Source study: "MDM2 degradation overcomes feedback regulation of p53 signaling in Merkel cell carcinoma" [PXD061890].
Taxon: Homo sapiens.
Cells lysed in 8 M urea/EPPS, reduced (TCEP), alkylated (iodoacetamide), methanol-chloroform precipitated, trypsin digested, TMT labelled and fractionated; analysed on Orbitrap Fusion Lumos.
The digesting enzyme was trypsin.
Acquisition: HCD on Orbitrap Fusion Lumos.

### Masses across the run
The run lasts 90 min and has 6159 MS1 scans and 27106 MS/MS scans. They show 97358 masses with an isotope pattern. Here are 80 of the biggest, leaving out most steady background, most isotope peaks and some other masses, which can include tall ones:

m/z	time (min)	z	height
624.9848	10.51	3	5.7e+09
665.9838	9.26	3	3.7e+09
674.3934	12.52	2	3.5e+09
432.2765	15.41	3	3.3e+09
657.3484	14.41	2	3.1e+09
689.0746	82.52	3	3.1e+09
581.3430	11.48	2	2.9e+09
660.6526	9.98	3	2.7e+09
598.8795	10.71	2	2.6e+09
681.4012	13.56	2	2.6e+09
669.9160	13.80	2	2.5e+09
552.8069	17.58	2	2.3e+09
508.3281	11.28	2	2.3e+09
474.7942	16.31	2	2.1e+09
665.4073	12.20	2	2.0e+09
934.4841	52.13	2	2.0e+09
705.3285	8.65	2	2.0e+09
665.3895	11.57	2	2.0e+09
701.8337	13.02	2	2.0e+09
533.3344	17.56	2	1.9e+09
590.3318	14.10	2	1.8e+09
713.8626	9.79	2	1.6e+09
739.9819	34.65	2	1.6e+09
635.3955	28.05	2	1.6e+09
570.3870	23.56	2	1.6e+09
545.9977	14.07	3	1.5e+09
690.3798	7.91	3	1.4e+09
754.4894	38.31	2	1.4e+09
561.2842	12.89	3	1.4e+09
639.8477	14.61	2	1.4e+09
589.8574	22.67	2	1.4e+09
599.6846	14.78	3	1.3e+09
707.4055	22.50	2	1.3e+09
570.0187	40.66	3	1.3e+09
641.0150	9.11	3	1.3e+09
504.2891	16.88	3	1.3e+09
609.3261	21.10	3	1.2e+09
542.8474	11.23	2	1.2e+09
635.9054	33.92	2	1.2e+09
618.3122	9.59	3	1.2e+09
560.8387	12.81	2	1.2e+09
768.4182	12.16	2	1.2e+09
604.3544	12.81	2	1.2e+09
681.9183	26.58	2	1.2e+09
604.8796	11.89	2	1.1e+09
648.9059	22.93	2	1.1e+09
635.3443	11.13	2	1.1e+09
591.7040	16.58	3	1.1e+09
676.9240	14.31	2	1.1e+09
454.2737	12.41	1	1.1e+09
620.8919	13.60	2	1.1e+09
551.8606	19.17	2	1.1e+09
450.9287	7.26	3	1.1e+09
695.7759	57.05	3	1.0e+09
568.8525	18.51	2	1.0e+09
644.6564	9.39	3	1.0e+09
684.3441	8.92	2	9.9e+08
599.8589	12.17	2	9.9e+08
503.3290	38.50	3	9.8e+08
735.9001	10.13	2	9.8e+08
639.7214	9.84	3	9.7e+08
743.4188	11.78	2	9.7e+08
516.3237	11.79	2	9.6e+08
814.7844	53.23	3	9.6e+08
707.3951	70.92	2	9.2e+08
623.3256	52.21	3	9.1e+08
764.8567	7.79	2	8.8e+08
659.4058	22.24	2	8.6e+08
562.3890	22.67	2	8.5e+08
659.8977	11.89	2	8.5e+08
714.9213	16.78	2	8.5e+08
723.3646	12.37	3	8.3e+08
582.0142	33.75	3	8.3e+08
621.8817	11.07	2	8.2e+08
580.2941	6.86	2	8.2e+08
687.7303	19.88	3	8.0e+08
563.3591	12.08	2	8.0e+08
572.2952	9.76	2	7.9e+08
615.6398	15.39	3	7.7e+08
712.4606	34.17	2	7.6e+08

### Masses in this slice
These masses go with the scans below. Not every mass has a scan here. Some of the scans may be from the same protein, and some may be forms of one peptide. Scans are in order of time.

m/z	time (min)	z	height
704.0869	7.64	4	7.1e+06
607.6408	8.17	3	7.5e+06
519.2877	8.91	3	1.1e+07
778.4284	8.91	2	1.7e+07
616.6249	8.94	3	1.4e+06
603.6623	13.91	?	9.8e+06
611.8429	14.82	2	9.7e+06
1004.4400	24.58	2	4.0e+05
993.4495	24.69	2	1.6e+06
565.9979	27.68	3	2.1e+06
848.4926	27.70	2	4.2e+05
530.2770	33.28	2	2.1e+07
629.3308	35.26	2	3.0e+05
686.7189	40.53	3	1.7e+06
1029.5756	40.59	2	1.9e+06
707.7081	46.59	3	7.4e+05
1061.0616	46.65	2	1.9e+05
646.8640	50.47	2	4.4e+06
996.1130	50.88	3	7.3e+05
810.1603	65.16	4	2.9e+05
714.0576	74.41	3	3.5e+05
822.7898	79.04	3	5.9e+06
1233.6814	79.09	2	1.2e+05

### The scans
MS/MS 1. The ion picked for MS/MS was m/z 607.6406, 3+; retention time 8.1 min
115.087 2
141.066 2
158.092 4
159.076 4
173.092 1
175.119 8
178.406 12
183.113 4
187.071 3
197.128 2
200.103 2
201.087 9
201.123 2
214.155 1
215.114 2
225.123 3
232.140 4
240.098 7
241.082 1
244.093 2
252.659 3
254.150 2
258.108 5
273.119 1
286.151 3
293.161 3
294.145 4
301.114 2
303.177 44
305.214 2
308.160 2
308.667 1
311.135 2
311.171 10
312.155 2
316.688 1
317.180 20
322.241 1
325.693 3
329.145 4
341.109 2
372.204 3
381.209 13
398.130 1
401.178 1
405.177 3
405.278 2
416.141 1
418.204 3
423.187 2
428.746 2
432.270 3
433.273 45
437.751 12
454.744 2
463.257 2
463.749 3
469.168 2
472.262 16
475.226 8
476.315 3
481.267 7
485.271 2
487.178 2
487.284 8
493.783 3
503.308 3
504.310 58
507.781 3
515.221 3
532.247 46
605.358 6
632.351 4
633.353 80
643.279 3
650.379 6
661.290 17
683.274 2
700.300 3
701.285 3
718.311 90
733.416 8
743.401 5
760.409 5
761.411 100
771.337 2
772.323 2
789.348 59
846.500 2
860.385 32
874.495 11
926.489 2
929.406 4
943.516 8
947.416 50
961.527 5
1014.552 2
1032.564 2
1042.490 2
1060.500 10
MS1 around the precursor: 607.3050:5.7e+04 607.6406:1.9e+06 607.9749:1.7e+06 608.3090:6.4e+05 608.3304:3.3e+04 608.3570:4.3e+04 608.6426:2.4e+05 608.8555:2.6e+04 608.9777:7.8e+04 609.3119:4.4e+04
What each peak is:
b4: 761.411
y8: 718.311
b3: 633.353
y9: 789.348
b2: 504.310
y11: 947.416
y6: 532.247
b1: 433.273
y3: 303.177
y10: 860.385
y7: 661.290
b5: 874.495
y12: 1060.500
int(AE): 201.087
a4: 733.416
y5: 475.226
b6-H2O: 943.516
b2-NH3: 487.284
y1: 175.119
int(EQ-H2O): 240.098
a3: 605.358
b4-H2O: 743.401
b6: 961.527
int(EQ): 258.108
y11-H2O: 929.406
y2: 232.140
int(AEQ): 329.145
int(LS-H2O): 183.113
y1-NH3: 158.092
int(SA): 159.076
y8-NH3: 701.285
y4: 418.204
y7-H2O: 643.279
y3-NH3: 286.151
a2: 476.315
y8-H2O: 700.300
int(GE): 187.071
y6-NH3: 515.221
int(AEQ-H2O): 311.135
y9-H2O: 771.337
a5: 846.500
b7: 1032.564
b7-H2O: 1014.552
a1: 405.278
cleaved tag: 305.214
y2-NH3: 215.114
int(GEGG): 301.114
y9-NH3: 772.323
int(SA-H2O): 141.066
int(LS): 201.123
y12-H2O: 1042.490
int(GEG): 244.093
int(AAG): 200.103
int(AE-CO): 173.092
y4-NH3: 401.178
Putative IDs:
  (tmtpro)-QAEQLSAAGEGGDAGR - 99%

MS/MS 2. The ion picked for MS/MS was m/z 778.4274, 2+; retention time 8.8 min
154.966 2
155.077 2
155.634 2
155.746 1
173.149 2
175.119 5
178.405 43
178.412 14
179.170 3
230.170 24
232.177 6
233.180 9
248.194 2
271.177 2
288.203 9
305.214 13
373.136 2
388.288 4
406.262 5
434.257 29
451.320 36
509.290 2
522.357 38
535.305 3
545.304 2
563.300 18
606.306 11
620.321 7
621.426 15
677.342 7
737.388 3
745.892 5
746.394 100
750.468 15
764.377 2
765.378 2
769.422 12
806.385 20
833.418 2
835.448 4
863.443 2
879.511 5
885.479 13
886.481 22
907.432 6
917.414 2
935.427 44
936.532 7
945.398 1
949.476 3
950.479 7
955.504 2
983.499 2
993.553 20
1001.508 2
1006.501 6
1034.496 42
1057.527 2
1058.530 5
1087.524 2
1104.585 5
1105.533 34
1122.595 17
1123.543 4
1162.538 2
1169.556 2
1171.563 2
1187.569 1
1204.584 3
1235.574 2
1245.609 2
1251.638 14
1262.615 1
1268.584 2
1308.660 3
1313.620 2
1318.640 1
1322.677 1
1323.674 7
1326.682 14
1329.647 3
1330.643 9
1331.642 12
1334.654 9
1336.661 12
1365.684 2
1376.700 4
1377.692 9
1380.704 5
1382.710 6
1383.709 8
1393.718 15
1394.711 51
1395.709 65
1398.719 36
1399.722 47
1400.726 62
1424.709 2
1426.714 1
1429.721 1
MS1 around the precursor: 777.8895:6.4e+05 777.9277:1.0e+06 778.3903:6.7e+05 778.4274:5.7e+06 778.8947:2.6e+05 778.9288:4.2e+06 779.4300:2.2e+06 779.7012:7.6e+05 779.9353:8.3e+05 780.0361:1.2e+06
What each peak is:
b6: 935.427
b7: 1034.496
y2: 522.357
y1: 451.320
b8: 1105.533
b1: 434.257
y7: 993.553
b5: 806.385
b2: 563.300
y8: 1122.595
y3: 621.426
y4: 750.468
cleaved tag: 305.214
p-H2O++: 769.422
y6: 936.532
b4: 677.342
b3: 620.321
a7: 1006.501
a6: 907.432
a1: 406.262
y5: 879.511
y8-H2O: 1104.585
a2: 535.305
int(EGGE): 373.136
b6-H2O: 917.414
b8-H2O: 1087.524
Putative IDs:
  (tmtpro)-EEGGEEVAK(tmtpro) - 99%

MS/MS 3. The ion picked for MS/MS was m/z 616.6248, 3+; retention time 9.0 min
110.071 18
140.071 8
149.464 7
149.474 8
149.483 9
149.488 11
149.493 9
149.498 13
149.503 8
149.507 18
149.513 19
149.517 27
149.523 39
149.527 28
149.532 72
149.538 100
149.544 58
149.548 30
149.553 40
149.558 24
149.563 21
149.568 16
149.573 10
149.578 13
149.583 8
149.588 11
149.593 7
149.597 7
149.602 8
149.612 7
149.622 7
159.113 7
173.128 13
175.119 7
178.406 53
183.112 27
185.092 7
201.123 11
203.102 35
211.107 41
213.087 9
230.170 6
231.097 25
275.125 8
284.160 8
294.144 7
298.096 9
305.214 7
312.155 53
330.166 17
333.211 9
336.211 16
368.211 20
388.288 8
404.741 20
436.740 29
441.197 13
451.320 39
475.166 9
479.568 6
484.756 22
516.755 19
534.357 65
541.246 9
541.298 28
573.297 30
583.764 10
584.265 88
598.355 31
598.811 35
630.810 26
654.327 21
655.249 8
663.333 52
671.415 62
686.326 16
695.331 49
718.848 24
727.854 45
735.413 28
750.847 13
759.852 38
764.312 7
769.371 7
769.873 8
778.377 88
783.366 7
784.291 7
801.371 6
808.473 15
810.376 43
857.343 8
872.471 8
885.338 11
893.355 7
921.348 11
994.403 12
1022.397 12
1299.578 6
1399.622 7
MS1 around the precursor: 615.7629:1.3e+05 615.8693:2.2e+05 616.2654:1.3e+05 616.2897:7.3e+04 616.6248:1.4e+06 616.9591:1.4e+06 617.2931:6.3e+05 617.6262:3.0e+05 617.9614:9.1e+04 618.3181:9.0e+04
What each peak is:
y10-CH4SO++: 778.377
y2-CH4SO: 534.357
y3-CH4SO: 671.415
b3-H2O: 312.155
y8-CH4SO++: 663.333
y8++: 695.331
y9-CH4SO++: 727.854
y10++: 810.376
b2-H2O: 211.107
y1: 451.320
y9++: 759.852
y7-CH4SO++: 598.811
y2: 598.355
y6++: 573.297
y4++: 436.740
y3: 735.413
y6-CH4SO++: 541.298
y7++: 630.810
y5-CH4SO++: 484.756
y4-CH4SO++: 404.741
y3++: 368.211
y5++: 516.755
imm H: 110.071
b3: 330.166
y3-CH4SO++: 336.211
y8-H2O++: 686.326
y4-CH4SO: 808.473
y9-H2O++: 750.847
b4-H2O: 441.197
a2: 201.123
int(TEED): 475.166
y4: 872.471
cleaved tag: 305.214
y10-H2O++: 801.371
Putative IDs:
  (ac)-SVTEEDLC(cam)HHM(ox)K(tmtpro) - 99%

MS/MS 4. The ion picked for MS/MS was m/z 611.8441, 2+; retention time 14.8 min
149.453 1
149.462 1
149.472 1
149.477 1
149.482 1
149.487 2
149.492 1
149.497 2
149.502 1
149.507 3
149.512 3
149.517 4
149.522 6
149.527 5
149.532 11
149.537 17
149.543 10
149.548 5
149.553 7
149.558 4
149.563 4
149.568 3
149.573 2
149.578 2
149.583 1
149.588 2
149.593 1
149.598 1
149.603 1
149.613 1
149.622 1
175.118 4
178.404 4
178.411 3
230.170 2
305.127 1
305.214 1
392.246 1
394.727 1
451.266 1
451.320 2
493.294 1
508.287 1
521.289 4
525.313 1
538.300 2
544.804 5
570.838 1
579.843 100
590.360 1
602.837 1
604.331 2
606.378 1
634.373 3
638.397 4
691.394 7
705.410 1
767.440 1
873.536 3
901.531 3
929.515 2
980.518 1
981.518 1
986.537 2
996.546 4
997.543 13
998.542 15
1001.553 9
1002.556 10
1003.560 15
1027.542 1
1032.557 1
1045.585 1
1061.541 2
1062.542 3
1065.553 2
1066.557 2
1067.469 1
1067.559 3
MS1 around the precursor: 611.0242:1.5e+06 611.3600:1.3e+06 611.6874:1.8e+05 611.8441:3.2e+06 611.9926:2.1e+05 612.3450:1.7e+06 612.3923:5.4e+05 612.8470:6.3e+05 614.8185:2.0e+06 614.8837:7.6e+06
What each peak is:
p-CH4SO++: 579.843
b4: 691.394
y1: 175.118
y6-CH4SO: 638.397
b2: 521.289
b6: 901.531
a6: 873.536
b3: 634.373
p-H2O++: 602.837
b1: 392.246
cleaved tag: 305.214
y2-NH3: 305.127
a3: 606.378
y5-CH4SO: 525.313
y7-CH4SO: 767.440
a2: 493.294
Putative IDs:
  (tmtpro)-SELGPLM(ox)R - 90%

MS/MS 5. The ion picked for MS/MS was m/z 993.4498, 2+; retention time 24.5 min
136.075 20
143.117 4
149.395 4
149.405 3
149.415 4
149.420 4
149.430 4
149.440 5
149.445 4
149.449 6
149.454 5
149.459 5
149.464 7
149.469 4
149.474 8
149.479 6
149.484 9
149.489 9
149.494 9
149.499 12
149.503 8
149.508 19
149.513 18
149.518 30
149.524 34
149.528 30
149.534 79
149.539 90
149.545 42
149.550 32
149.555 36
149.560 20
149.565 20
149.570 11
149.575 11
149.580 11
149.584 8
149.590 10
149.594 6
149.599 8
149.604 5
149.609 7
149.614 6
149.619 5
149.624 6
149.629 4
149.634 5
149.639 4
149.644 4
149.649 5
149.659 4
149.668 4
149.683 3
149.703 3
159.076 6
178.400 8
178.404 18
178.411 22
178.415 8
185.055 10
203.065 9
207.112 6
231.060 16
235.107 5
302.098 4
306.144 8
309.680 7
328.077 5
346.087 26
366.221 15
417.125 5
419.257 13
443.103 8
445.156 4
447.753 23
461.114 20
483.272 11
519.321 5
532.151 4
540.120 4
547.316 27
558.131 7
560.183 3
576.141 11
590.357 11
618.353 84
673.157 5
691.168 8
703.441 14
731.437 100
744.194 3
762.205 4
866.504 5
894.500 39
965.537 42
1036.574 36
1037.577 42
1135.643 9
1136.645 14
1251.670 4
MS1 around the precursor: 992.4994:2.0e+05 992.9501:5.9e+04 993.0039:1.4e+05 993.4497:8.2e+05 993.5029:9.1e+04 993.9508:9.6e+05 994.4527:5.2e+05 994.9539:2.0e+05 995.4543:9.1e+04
What each peak is:
b4: 731.437
b3: 618.353
b6: 965.537
b7 isotope: 1037.577
b5: 894.500
b7: 1036.574
b2: 547.316
int(DDD): 346.087
int(DDDD): 461.114
imm Y: 136.075
a4: 703.441
b1: 419.257
a3: 590.357
b8: 1135.643
int(YAA): 306.144
a5: 866.504
a2: 519.321
int(DDDA): 417.125
int(DDA): 302.098
int(VDDD): 445.156
Putative IDs:
  (tmtpro)-NQAIYAAVDDDDDDAA - 99%

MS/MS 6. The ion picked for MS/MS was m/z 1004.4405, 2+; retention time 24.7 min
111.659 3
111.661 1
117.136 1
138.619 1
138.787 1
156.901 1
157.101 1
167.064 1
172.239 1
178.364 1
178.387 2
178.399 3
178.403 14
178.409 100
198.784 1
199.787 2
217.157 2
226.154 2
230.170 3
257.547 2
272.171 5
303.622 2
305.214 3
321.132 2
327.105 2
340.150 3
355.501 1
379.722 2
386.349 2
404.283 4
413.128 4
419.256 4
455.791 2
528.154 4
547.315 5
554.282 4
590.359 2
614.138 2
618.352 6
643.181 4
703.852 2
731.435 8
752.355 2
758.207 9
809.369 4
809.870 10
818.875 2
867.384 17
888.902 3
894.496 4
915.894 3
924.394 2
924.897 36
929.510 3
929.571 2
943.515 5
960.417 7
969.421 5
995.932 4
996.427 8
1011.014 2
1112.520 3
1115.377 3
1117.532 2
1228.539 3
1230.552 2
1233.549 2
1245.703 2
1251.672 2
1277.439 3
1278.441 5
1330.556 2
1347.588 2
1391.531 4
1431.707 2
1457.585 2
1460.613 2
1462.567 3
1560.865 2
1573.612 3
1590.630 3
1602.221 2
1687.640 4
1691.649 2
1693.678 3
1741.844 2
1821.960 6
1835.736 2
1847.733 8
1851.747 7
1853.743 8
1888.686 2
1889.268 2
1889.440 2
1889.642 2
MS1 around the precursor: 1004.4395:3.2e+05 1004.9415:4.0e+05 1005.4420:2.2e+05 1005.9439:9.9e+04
What each peak is:
y7: 758.207
b4: 731.435
p-NH3++ isotope: 996.427
b3: 618.352
b2: 547.315
y4: 413.128
y5: 528.154
p-NH3++: 995.932
b1: 419.256
b5: 894.496
y6: 643.181
y12: 1277.439
cleaved tag: 305.214
a3: 590.359
Putative IDs:
  (tmtpro)-NQAIYAAVDDDDDDAA, carrying a sodium ion in place of a proton (+21.982 Da) at an undetermined site - 40%

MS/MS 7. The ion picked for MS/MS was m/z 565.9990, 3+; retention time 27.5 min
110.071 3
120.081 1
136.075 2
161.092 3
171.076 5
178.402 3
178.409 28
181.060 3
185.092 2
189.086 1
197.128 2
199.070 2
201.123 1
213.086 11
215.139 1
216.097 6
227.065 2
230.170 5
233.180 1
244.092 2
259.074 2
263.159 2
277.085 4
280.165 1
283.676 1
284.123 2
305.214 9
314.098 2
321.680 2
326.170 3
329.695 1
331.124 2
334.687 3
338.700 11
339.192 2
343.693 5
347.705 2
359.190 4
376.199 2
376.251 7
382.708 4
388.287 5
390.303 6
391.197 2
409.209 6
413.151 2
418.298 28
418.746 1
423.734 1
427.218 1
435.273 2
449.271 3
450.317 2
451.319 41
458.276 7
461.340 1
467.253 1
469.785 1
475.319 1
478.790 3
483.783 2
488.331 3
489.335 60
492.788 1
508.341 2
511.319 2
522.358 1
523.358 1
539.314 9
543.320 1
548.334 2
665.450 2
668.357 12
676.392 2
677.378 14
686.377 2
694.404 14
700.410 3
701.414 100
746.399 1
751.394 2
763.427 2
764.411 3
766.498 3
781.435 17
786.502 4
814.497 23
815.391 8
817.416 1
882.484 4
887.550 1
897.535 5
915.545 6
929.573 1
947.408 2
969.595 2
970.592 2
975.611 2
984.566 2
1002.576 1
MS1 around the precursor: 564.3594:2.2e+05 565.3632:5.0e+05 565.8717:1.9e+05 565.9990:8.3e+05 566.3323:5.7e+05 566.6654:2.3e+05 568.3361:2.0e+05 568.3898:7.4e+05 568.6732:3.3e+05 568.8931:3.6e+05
What each peak is:
b4: 701.414
b2: 489.335
y1: 451.319
b1: 418.298
b5: 814.497
y4: 781.435
y3-NH3: 677.378
y3: 694.404
int(PD): 213.086
y3-H2O++: 338.700
cleaved tag: 305.214
b6: 915.545
a1: 390.303
int(SQ): 216.097
int(TS-H2O): 171.076
b6-H2O: 897.535
a5: 786.502
y5: 882.484
y4-NH3++: 382.708
y4-NH3: 764.411
int(PDL): 326.170
int(TS-CO): 161.092
b7-H2O: 984.566
y3-H2O: 676.392
y3++: 347.705
int(SQD): 331.124
int(APD): 284.123
y4-H2O: 763.427
int(LT-H2O): 197.128
y3-NH3++: 339.192
int(PD-CO): 185.092
y2-H2O: 548.334
int(QD): 244.092
int(LT): 215.139
int(TS): 189.086
a2: 461.340
a6: 887.550
y2++: 283.676
int(PDLT): 427.218
b7: 1002.576
Putative IDs:
  (tmtpro)-IAPDLTSQDK(tmtpro) - 99%

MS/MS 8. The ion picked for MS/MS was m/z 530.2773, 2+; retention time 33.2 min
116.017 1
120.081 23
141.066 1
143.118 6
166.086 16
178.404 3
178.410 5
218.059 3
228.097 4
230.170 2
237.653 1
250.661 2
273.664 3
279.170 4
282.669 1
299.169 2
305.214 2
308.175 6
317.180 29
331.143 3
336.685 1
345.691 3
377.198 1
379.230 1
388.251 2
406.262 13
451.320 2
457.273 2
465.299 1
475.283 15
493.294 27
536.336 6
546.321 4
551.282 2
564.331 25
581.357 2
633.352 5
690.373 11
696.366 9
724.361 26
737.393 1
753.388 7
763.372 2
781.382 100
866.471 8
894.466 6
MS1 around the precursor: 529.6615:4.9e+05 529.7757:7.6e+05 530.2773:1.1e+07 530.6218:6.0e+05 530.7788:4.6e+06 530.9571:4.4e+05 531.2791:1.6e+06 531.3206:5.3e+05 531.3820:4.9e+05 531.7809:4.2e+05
What each peak is:
b5: 781.382
b2: 493.294
b4: 724.361
b3: 564.331
imm F: 120.081
y1: 166.086
b2-H2O: 475.283
b1: 406.262
a4: 696.366
a6: 866.471
a5: 753.388
b6: 894.466
a3: 536.336
b3-H2O: 546.321
y2: 279.170
int(C(cam)GL): 331.143
int(C(cam)G): 218.059
b5-H2O: 763.372
cleaved tag: 305.214
a2: 465.299
Putative IDs:
  (tmtpro)-TSAC(cam)GLF - 99%

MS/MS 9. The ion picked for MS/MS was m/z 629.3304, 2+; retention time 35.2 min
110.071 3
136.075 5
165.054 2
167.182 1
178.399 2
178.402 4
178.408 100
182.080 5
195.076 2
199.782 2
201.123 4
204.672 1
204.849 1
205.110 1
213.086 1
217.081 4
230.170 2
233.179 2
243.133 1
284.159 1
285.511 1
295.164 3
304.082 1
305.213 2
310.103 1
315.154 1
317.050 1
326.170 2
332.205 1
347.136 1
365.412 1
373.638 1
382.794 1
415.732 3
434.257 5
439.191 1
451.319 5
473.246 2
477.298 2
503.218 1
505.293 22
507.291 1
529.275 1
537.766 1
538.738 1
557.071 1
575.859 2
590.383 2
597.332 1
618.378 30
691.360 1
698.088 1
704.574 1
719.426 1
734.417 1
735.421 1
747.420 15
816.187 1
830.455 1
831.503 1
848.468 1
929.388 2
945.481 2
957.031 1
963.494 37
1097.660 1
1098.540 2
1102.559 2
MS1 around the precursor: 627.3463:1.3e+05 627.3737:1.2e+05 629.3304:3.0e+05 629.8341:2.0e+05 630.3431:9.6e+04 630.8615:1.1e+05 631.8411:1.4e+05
What each peak is:
b6: 963.494
b3: 618.378
b2: 505.293
b4: 747.420
imm Y: 136.075
b1: 434.257
y1: 182.080
int(TD): 217.081
y2: 295.164
cleaved tag: 305.213
a2: 477.298
a3: 590.383
b6-H2O: 945.481
b5: 848.468
int(LE): 243.133
a4: 719.426
b5-H2O: 830.455
Putative IDs:
  (tmtpro)-EALETDLY - 99%

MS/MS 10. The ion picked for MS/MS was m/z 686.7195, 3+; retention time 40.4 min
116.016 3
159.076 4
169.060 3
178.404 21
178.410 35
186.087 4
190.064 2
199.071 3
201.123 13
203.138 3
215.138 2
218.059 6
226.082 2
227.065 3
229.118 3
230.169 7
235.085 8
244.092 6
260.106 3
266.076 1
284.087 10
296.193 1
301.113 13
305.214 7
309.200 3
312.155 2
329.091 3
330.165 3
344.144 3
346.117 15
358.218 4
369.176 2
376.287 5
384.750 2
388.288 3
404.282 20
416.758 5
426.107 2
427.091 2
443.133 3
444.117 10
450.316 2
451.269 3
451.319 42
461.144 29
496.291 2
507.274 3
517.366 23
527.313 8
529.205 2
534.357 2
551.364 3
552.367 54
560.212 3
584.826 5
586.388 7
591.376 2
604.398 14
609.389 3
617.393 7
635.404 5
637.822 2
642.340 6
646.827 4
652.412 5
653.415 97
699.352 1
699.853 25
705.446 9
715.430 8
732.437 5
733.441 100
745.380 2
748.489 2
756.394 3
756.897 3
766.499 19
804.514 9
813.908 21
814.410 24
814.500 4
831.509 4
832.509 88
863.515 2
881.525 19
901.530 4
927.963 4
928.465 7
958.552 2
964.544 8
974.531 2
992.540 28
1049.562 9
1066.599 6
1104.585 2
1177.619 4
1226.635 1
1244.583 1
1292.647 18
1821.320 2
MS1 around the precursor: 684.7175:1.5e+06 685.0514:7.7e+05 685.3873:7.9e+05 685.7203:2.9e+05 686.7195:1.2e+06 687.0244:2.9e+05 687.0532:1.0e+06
What each peak is:
b4: 733.441
y3: 653.415
b5: 832.509
y2: 552.367
y1: 451.319
int(C(cam)GQD): 461.144
b6: 992.540
b2: 517.366
b1: 404.282
y4: 766.499
y5: 881.525
b9: 1292.647
int(C(cam)GQ): 346.117
b3: 604.398
int(LS): 201.123
int(GQD): 301.113
a5: 804.514
b7: 1049.562
a4: 705.446
a6: 964.544
b4-H2O: 715.430
cleaved tag: 305.214
b3-H2O: 586.388
y7: 1066.599
int(C(cam)G): 218.059
int(QD): 244.092
y3-H2O: 635.404
a1: 376.287
int(GQ): 186.087
b5-H2O: 814.500
b8: 1177.619
int(EV): 229.118
int(LSE): 330.165
int(VC(cam)): 260.106
y5-H2O: 863.515
y2-H2O: 534.357
y4-H2O: 748.489
y6-H2O++: 496.291
b6-H2O: 974.531
int(C(cam)G-CO): 190.064
int(IT): 215.138
int(LSE-H2O): 312.155
y8: 1226.635
Putative IDs:
  (tmtpro)-VLSEVC(cam)GQDITTK(tmtpro) - 99%

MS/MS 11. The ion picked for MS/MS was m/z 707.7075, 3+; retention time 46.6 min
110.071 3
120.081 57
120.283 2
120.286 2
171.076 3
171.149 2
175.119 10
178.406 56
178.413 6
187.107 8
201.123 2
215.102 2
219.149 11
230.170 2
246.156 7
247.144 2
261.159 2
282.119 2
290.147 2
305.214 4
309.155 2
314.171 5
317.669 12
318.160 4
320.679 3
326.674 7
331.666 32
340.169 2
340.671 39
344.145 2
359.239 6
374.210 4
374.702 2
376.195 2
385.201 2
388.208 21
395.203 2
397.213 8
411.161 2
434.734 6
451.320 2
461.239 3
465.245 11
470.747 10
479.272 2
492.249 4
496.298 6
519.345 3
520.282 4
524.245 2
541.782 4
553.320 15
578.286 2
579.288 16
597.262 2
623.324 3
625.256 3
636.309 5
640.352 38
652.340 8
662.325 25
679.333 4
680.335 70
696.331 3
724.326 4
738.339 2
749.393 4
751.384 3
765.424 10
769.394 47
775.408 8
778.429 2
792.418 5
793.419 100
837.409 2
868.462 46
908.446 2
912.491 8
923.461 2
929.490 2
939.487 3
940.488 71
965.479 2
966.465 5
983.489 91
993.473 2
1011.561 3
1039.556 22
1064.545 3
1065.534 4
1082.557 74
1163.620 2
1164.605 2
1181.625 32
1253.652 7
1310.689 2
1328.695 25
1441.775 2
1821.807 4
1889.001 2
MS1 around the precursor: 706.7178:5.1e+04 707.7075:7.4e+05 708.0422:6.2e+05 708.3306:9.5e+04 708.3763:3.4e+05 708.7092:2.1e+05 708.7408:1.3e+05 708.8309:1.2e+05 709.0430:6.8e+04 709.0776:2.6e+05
What each peak is:
b4: 793.419
y9: 983.489
y10: 1082.557
b5: 940.488
b3: 680.335
imm F: 120.081
y7: 769.394
y8: 868.462
y6: 640.352
y11: 1181.625
b3-H2O: 662.325
y12: 1328.695
b6: 1039.556
b2: 579.288
y5: 553.320
b1: 465.245
int(FV-CO): 219.149
a4: 765.424
y1: 175.119
a3: 652.340
b4-H2O: 775.408
a5: 912.491
int(VD-CO): 187.107
y2: 246.156
b8: 1253.652
y4: 496.298
y3: 359.239
y8++: 434.734
y9-NH3: 966.465
int(VVD): 314.171
y9++: 492.249
cleaved tag: 305.214
y10++: 541.782
y10-NH3: 1065.534
imm H: 110.071
y7-H2O: 751.384
y6++: 320.679
y10-H2O: 1064.545
int(FVVD): 461.239
y6-NH3: 623.324
a6: 1011.561
b5-NH3: 923.461
int(SGHI): 395.203
int(ESGH): 411.161
int(VD): 215.102
y11-NH3: 1164.605
y13: 1441.775
int(FV): 247.144
y9-H2O: 965.479
y7++: 385.201
int(DVE): 344.145
int(SGH): 282.119
y7-H2O++: 376.195
y4-NH3: 479.272
y12-H2O: 1310.689
int(LF): 261.159
y11-H2O: 1163.620
Putative IDs:
  (tmtpro)-C(cam)NTLFVVDVESGHIAR - 99%

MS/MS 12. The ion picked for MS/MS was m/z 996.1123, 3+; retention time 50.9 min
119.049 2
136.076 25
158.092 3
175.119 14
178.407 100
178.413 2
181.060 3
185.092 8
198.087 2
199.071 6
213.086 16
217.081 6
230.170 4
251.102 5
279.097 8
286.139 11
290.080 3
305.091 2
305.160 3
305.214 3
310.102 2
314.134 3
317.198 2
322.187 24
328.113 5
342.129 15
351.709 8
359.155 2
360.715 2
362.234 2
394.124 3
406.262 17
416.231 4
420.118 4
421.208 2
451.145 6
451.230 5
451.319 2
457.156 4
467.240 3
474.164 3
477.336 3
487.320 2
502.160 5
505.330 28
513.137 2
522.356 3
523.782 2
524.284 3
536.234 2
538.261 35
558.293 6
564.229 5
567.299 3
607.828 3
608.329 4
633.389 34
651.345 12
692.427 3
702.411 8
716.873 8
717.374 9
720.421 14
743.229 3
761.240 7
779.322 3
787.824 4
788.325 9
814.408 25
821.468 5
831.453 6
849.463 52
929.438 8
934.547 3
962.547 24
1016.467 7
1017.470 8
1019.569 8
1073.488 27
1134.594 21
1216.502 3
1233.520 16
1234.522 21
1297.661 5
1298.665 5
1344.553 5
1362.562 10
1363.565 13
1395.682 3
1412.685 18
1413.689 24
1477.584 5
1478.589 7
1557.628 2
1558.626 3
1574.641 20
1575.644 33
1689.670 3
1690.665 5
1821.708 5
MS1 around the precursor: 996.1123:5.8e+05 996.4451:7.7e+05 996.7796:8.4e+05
What each peak is:
b5: 849.463
y4: 538.261
b3: 633.389
y13 isotope: 1575.644
b2: 505.330
y9: 1073.488
y6: 814.408
imm Y: 136.076
b10 isotope: 1413.689
y2: 322.187
b6: 962.547
y10 isotope: 1234.522
b8: 1134.594
y13: 1574.641
b10: 1412.685
b1: 406.262
y10: 1233.520
int(DP): 213.086
int(PDE): 342.129
b4: 720.421
y1: 175.119
y11 isotope: 1363.565
y5: 651.345
int(LGD): 286.139
y11: 1362.562
int(DP-CO): 185.092
b4-H2O: 702.411
int(DY): 279.097
y7: 929.438
y8 isotope: 1017.470
b7: 1019.569
y12 isotope: 1478.589
y8: 1016.467
int(GDYD): 451.145
b5-H2O: 831.453
int(SE-H2O): 199.071
int(SE): 217.081
int(PDEC(cam)): 502.160
b9 isotope: 1298.665
a5: 821.468
y3: 451.230
y11-H2O: 1344.553
y14 isotope: 1690.665
b9: 1297.661
int(DPD): 328.113
y12: 1477.584
int(DY-CO): 251.102
int(C(cam)GSD): 420.118
int(DPDE): 457.156
y13++: 787.824
y10-NH3: 1216.502
cleaved tag: 305.214
a2: 477.336
y2-NH3: 305.160
y1-NH3: 158.092
int(DYD): 394.124
a6: 934.547
y13-NH3 isotope: 1558.626
a4: 692.427
y14: 1689.670
int(EC(cam)): 290.080
int(C(cam)GS): 305.091
b2-H2O: 487.320
y13-NH3: 1557.628
Putative IDs:
  (tmtpro)-TVQSELGDYDPDEC(cam)GSDYISEFR - 99%

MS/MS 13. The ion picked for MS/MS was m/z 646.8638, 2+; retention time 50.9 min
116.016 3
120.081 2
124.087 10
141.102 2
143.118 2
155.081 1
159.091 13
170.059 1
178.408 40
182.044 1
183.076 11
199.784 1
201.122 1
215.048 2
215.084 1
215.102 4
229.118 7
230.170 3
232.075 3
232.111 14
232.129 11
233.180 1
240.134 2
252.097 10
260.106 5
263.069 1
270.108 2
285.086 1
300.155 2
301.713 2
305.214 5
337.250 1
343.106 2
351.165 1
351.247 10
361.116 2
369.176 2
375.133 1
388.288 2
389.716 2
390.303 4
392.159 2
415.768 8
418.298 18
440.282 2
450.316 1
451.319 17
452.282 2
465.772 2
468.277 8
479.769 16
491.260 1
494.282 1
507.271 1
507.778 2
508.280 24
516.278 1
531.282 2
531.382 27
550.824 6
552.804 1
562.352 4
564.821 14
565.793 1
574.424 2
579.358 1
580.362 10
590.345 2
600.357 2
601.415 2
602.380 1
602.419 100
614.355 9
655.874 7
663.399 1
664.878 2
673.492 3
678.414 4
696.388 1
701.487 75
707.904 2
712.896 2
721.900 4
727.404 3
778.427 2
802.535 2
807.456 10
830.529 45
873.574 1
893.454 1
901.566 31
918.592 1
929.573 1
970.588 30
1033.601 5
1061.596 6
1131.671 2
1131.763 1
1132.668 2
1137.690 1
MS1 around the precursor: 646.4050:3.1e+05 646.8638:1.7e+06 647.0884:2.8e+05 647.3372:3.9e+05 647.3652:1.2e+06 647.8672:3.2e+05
What each peak is:
b3: 602.419
b4: 701.487
b5: 830.529
b6: 901.566
b2: 531.382
b1: 418.298
int(C(cam)V-CO): 232.111
y2: 232.129
int(VE): 229.118
b7: 1061.596
cleaved tag: 305.214
a7: 1033.601
int(C(cam)V): 260.106
y2-NH3: 215.102
a1: 390.303
int(AC(cam)): 232.075
a4: 673.492
int(EAC(cam)): 361.116
y3: 392.159
a3: 574.424
a5: 802.535
int(AVE): 300.155
int(EAC(cam)-H2O): 343.106
int(VE-CO): 201.122
y3-NH3: 375.133
a6: 873.574
Putative IDs:
  (tmtpro)-LLAVEAC(cam)VN - 99%

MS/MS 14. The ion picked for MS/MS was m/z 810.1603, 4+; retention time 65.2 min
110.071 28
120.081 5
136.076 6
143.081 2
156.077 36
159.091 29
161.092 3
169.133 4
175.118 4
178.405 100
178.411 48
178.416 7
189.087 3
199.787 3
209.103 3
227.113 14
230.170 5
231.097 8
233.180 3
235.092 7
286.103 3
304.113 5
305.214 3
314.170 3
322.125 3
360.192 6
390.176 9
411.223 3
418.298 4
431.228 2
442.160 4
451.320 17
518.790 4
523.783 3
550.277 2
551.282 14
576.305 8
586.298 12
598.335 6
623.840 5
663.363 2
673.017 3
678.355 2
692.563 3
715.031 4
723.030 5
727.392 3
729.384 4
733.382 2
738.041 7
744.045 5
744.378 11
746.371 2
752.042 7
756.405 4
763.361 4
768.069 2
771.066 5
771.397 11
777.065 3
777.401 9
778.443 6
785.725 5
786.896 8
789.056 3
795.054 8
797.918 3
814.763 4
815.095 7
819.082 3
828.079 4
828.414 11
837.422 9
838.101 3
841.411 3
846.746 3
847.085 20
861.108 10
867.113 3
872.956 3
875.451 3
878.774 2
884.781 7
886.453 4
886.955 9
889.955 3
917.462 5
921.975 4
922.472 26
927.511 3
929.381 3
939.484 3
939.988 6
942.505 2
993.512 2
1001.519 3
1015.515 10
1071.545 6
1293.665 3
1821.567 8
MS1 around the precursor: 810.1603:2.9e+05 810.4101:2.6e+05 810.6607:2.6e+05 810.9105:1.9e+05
What each peak is:
y1: 156.077
imm W: 159.091
imm H: 110.071
b11++: 922.472
b17+++: 847.085
y2: 227.113
b2: 551.282
y5: 586.298
b9-H2O++: 828.414
b12++: 1015.515
b10++: 886.955
b9++: 837.422
y3: 390.176
b8++: 786.896
b15+++: 795.054
b18+++: 884.781
b14+++: 752.042
y10: 1071.545
imm Y: 136.076
b5++: 598.335
int(PVY): 360.192
b13+++: 723.030
imm F: 120.081
b4: 763.361
y7: 756.405
b7++: 729.384
b16+++: 828.079
y2-H2O: 209.103
cleaved tag: 305.214
int(PVYA): 431.228
Putative IDs:
  (tmtpro)-MDPDK(tmtpro)FDDTVAWHSEVGLPVYAH - 99%

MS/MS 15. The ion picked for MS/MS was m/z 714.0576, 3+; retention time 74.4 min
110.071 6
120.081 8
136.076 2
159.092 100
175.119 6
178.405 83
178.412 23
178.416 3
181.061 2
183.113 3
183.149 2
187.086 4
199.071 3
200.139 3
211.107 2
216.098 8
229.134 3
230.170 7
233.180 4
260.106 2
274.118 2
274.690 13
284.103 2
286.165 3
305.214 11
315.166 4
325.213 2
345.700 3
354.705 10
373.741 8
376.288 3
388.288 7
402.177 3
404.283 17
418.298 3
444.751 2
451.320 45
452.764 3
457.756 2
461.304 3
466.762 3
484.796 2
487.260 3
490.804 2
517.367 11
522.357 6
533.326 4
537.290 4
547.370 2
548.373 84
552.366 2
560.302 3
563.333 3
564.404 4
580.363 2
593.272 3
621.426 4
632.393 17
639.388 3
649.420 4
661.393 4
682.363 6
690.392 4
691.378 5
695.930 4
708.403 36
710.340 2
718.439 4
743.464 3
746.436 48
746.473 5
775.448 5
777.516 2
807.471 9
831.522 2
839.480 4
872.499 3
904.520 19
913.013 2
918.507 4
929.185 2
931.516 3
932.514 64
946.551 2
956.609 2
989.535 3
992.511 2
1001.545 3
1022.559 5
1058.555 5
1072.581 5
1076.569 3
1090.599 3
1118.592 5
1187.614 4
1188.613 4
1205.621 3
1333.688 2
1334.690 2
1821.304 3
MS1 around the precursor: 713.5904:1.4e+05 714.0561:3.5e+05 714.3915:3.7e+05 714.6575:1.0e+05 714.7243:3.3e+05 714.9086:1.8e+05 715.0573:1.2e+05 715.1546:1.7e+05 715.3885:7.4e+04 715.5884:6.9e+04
What each peak is:
imm W: 159.092
y2: 548.373
b5: 932.514
b4: 746.436
y1: 451.320
y3: 708.403
a5: 904.520
b1: 404.283
b3: 632.393
y2++: 274.690
b2: 517.367
cleaved tag: 305.214
y3++: 354.705
y4: 807.471
int(SQ): 216.098
b6: 1118.592
y6: 1022.559
y3-NH3: 691.378
b7-H2O isotope: 1188.613
b7-H2O: 1187.614
int(SQV): 315.166
a4: 718.439
y5-NH3: 918.507
y3-H2O: 690.392
b7: 1205.621
int(WSQ): 402.177
a6: 1090.599
a1: 376.288
int(WS): 274.118
b8 isotope: 1334.690
b8: 1333.688
int(VC(cam)): 260.106
Putative IDs:
  (tmtpro)-VLDNWWSQVC(cam)PK(tmtpro) - 99%

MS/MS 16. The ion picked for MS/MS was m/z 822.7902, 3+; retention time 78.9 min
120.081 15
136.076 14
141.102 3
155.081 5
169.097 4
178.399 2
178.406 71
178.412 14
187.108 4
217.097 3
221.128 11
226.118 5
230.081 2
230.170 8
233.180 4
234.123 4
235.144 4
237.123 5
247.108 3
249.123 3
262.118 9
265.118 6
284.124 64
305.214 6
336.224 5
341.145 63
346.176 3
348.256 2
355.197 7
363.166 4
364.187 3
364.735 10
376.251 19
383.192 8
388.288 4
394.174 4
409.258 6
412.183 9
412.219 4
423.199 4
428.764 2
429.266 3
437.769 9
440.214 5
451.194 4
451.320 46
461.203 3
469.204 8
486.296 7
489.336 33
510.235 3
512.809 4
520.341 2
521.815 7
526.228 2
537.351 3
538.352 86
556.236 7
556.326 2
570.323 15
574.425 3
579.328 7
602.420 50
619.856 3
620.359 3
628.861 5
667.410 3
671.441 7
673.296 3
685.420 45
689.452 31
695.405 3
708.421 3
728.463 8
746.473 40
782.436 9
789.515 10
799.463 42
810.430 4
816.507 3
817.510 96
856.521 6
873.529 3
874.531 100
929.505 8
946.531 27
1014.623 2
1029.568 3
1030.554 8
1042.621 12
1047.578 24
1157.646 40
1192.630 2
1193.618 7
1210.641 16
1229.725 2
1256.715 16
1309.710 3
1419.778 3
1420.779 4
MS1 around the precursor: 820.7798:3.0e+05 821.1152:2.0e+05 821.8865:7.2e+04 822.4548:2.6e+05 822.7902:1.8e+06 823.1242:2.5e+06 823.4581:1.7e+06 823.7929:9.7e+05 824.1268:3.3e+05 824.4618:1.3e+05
What each peak is:
b7: 874.531
b6: 817.510
y2: 538.352
int(PAD): 284.124
int(GPAD): 341.145
b3: 602.420
y1: 451.320
y3: 685.420
y4: 799.463
b10: 1157.646
b5: 746.473
b2: 489.336
b4: 689.452
y5: 946.531
y6: 1047.578
b1: 376.251
y7: 1210.641
b11: 1256.715
imm F: 120.081
imm Y: 136.076
b9: 1042.621
int(TF-CO): 221.128
a6: 789.515
int(FN): 262.118
y4-NH3: 782.436
y5-NH3: 929.505
y6-NH3: 1030.554
int(PADV): 383.192
b5-H2O: 728.463
b4-H2O: 671.441
y7-NH3: 1193.618
int(YT): 265.118
b7-H2O: 856.521
cleaved tag: 305.214
int(YT-CO): 237.123
int(AGP): 226.118
int(GP): 155.081
int(PA): 169.097
int(TFN): 363.166
b12 isotope: 1420.779
int(FN-CO): 234.123
int(YT-H2O): 247.108
int(TF): 249.123
b12: 1419.778
y8: 1309.710
int(PA-CO): 141.102
int(VYT): 364.187
y3-H2O: 667.410
a3: 574.425
int(TFNF): 510.235
y6-H2O: 1029.568
int(VYT-H2O): 346.176
y7-H2O: 1192.630
a9: 1014.623
int(YTFN): 526.228
a1: 348.256
y2-H2O: 520.341
Putative IDs:
  (tmtpro)-ALLSGAGPADVYTFNFSK(tmtpro) - 99%

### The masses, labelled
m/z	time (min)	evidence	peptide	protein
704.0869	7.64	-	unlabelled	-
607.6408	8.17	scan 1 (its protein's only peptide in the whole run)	(tmtpro)-QAEQLSAAGEGGDAGR	PNO1 (rests on one peptide)
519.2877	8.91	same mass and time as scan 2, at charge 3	(tmtpro)-EEGGEEVAK(tmtpro)	EPB41L3
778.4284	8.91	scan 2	(tmtpro)-EEGGEEVAK(tmtpro)	EPB41L3
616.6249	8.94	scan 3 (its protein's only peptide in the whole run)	(ac)-SVTEEDLC(cam)HHM(ox)K(tmtpro)	KIF18A (rests on one peptide)
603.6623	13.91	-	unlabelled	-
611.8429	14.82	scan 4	(tmtpro)-SELGPLM(ox)R	USP4
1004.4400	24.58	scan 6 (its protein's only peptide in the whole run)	(tmtpro)-NQAIYAAVDDDDDDAA, carrying a sodium ion in place of a proton (+21.982 Da) at an undetermined site (only a guess)	DBR1, if the peptide is right (rests on one peptide)
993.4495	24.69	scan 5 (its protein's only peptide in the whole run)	(tmtpro)-NQAIYAAVDDDDDDAA	DBR1 (rests on one peptide)
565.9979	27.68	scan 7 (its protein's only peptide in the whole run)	(tmtpro)-IAPDLTSQDK(tmtpro)	DHODH (rests on one peptide)
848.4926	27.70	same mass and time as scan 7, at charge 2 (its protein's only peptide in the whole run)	(tmtpro)-IAPDLTSQDK(tmtpro)	DHODH (rests on one peptide)
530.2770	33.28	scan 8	(tmtpro)-TSAC(cam)GLF	PPP2R1A (or a close relative)
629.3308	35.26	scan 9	(tmtpro)-EALETDLY	XRCC4
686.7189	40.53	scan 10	(tmtpro)-VLSEVC(cam)GQDITTK(tmtpro)	PPP2R1A
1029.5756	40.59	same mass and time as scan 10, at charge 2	(tmtpro)-VLSEVC(cam)GQDITTK(tmtpro)	PPP2R1A
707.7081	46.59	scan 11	(tmtpro)-C(cam)NTLFVVDVESGHIAR	DCAF12L1
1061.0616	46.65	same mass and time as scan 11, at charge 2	(tmtpro)-C(cam)NTLFVVDVESGHIAR	DCAF12L1
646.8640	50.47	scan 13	(tmtpro)-LLAVEAC(cam)VN	PPP2R1A
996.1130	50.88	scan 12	(tmtpro)-TVQSELGDYDPDEC(cam)GSDYISEFR	EPB41L3
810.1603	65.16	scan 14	(tmtpro)-MDPDK(tmtpro)FDDTVAWHSEVGLPVYAH	DCAF12L1
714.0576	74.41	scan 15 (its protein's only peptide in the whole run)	(tmtpro)-VLDNWWSQVC(cam)PK(tmtpro)	HERC3 (rests on one peptide)
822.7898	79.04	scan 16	(tmtpro)-ALLSGAGPADVYTFNFSK(tmtpro)	XRCC4
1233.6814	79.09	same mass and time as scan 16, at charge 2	(tmtpro)-ALLSGAGPADVYTFNFSK(tmtpro)	XRCC4

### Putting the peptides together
- Scans 2 and 12: 2 peptides of Band 4.1-like protein 3 (EPB41L3, Q9Y2J2). These scans cover residues 232-254 and 903-911 of its 1087 residues.
- Scans 8, 10 and 13: 3 peptides of Serine/threonine-protein phosphatase 2A 65 kDa regulatory subunit A alpha isoform (PPP2R1A, P30153). These scans cover residues 145-151, 222-230 and 507-519 of its 589 residues. 1 of the peptides could also come from a close relative.
- Scans 9 and 16: 2 peptides of DNA repair protein XRCC4 (XRCC4, Q13426). These scans cover residues 73-90 and 170-177 of its 336 residues.
- Scans 11 and 14: 2 peptides of DDB1- and CUL4-associated factor 12-like protein 1 (DCAF12L1, Q5VU92). These scans cover residues 117-132 and 222-244 of its 463 residues.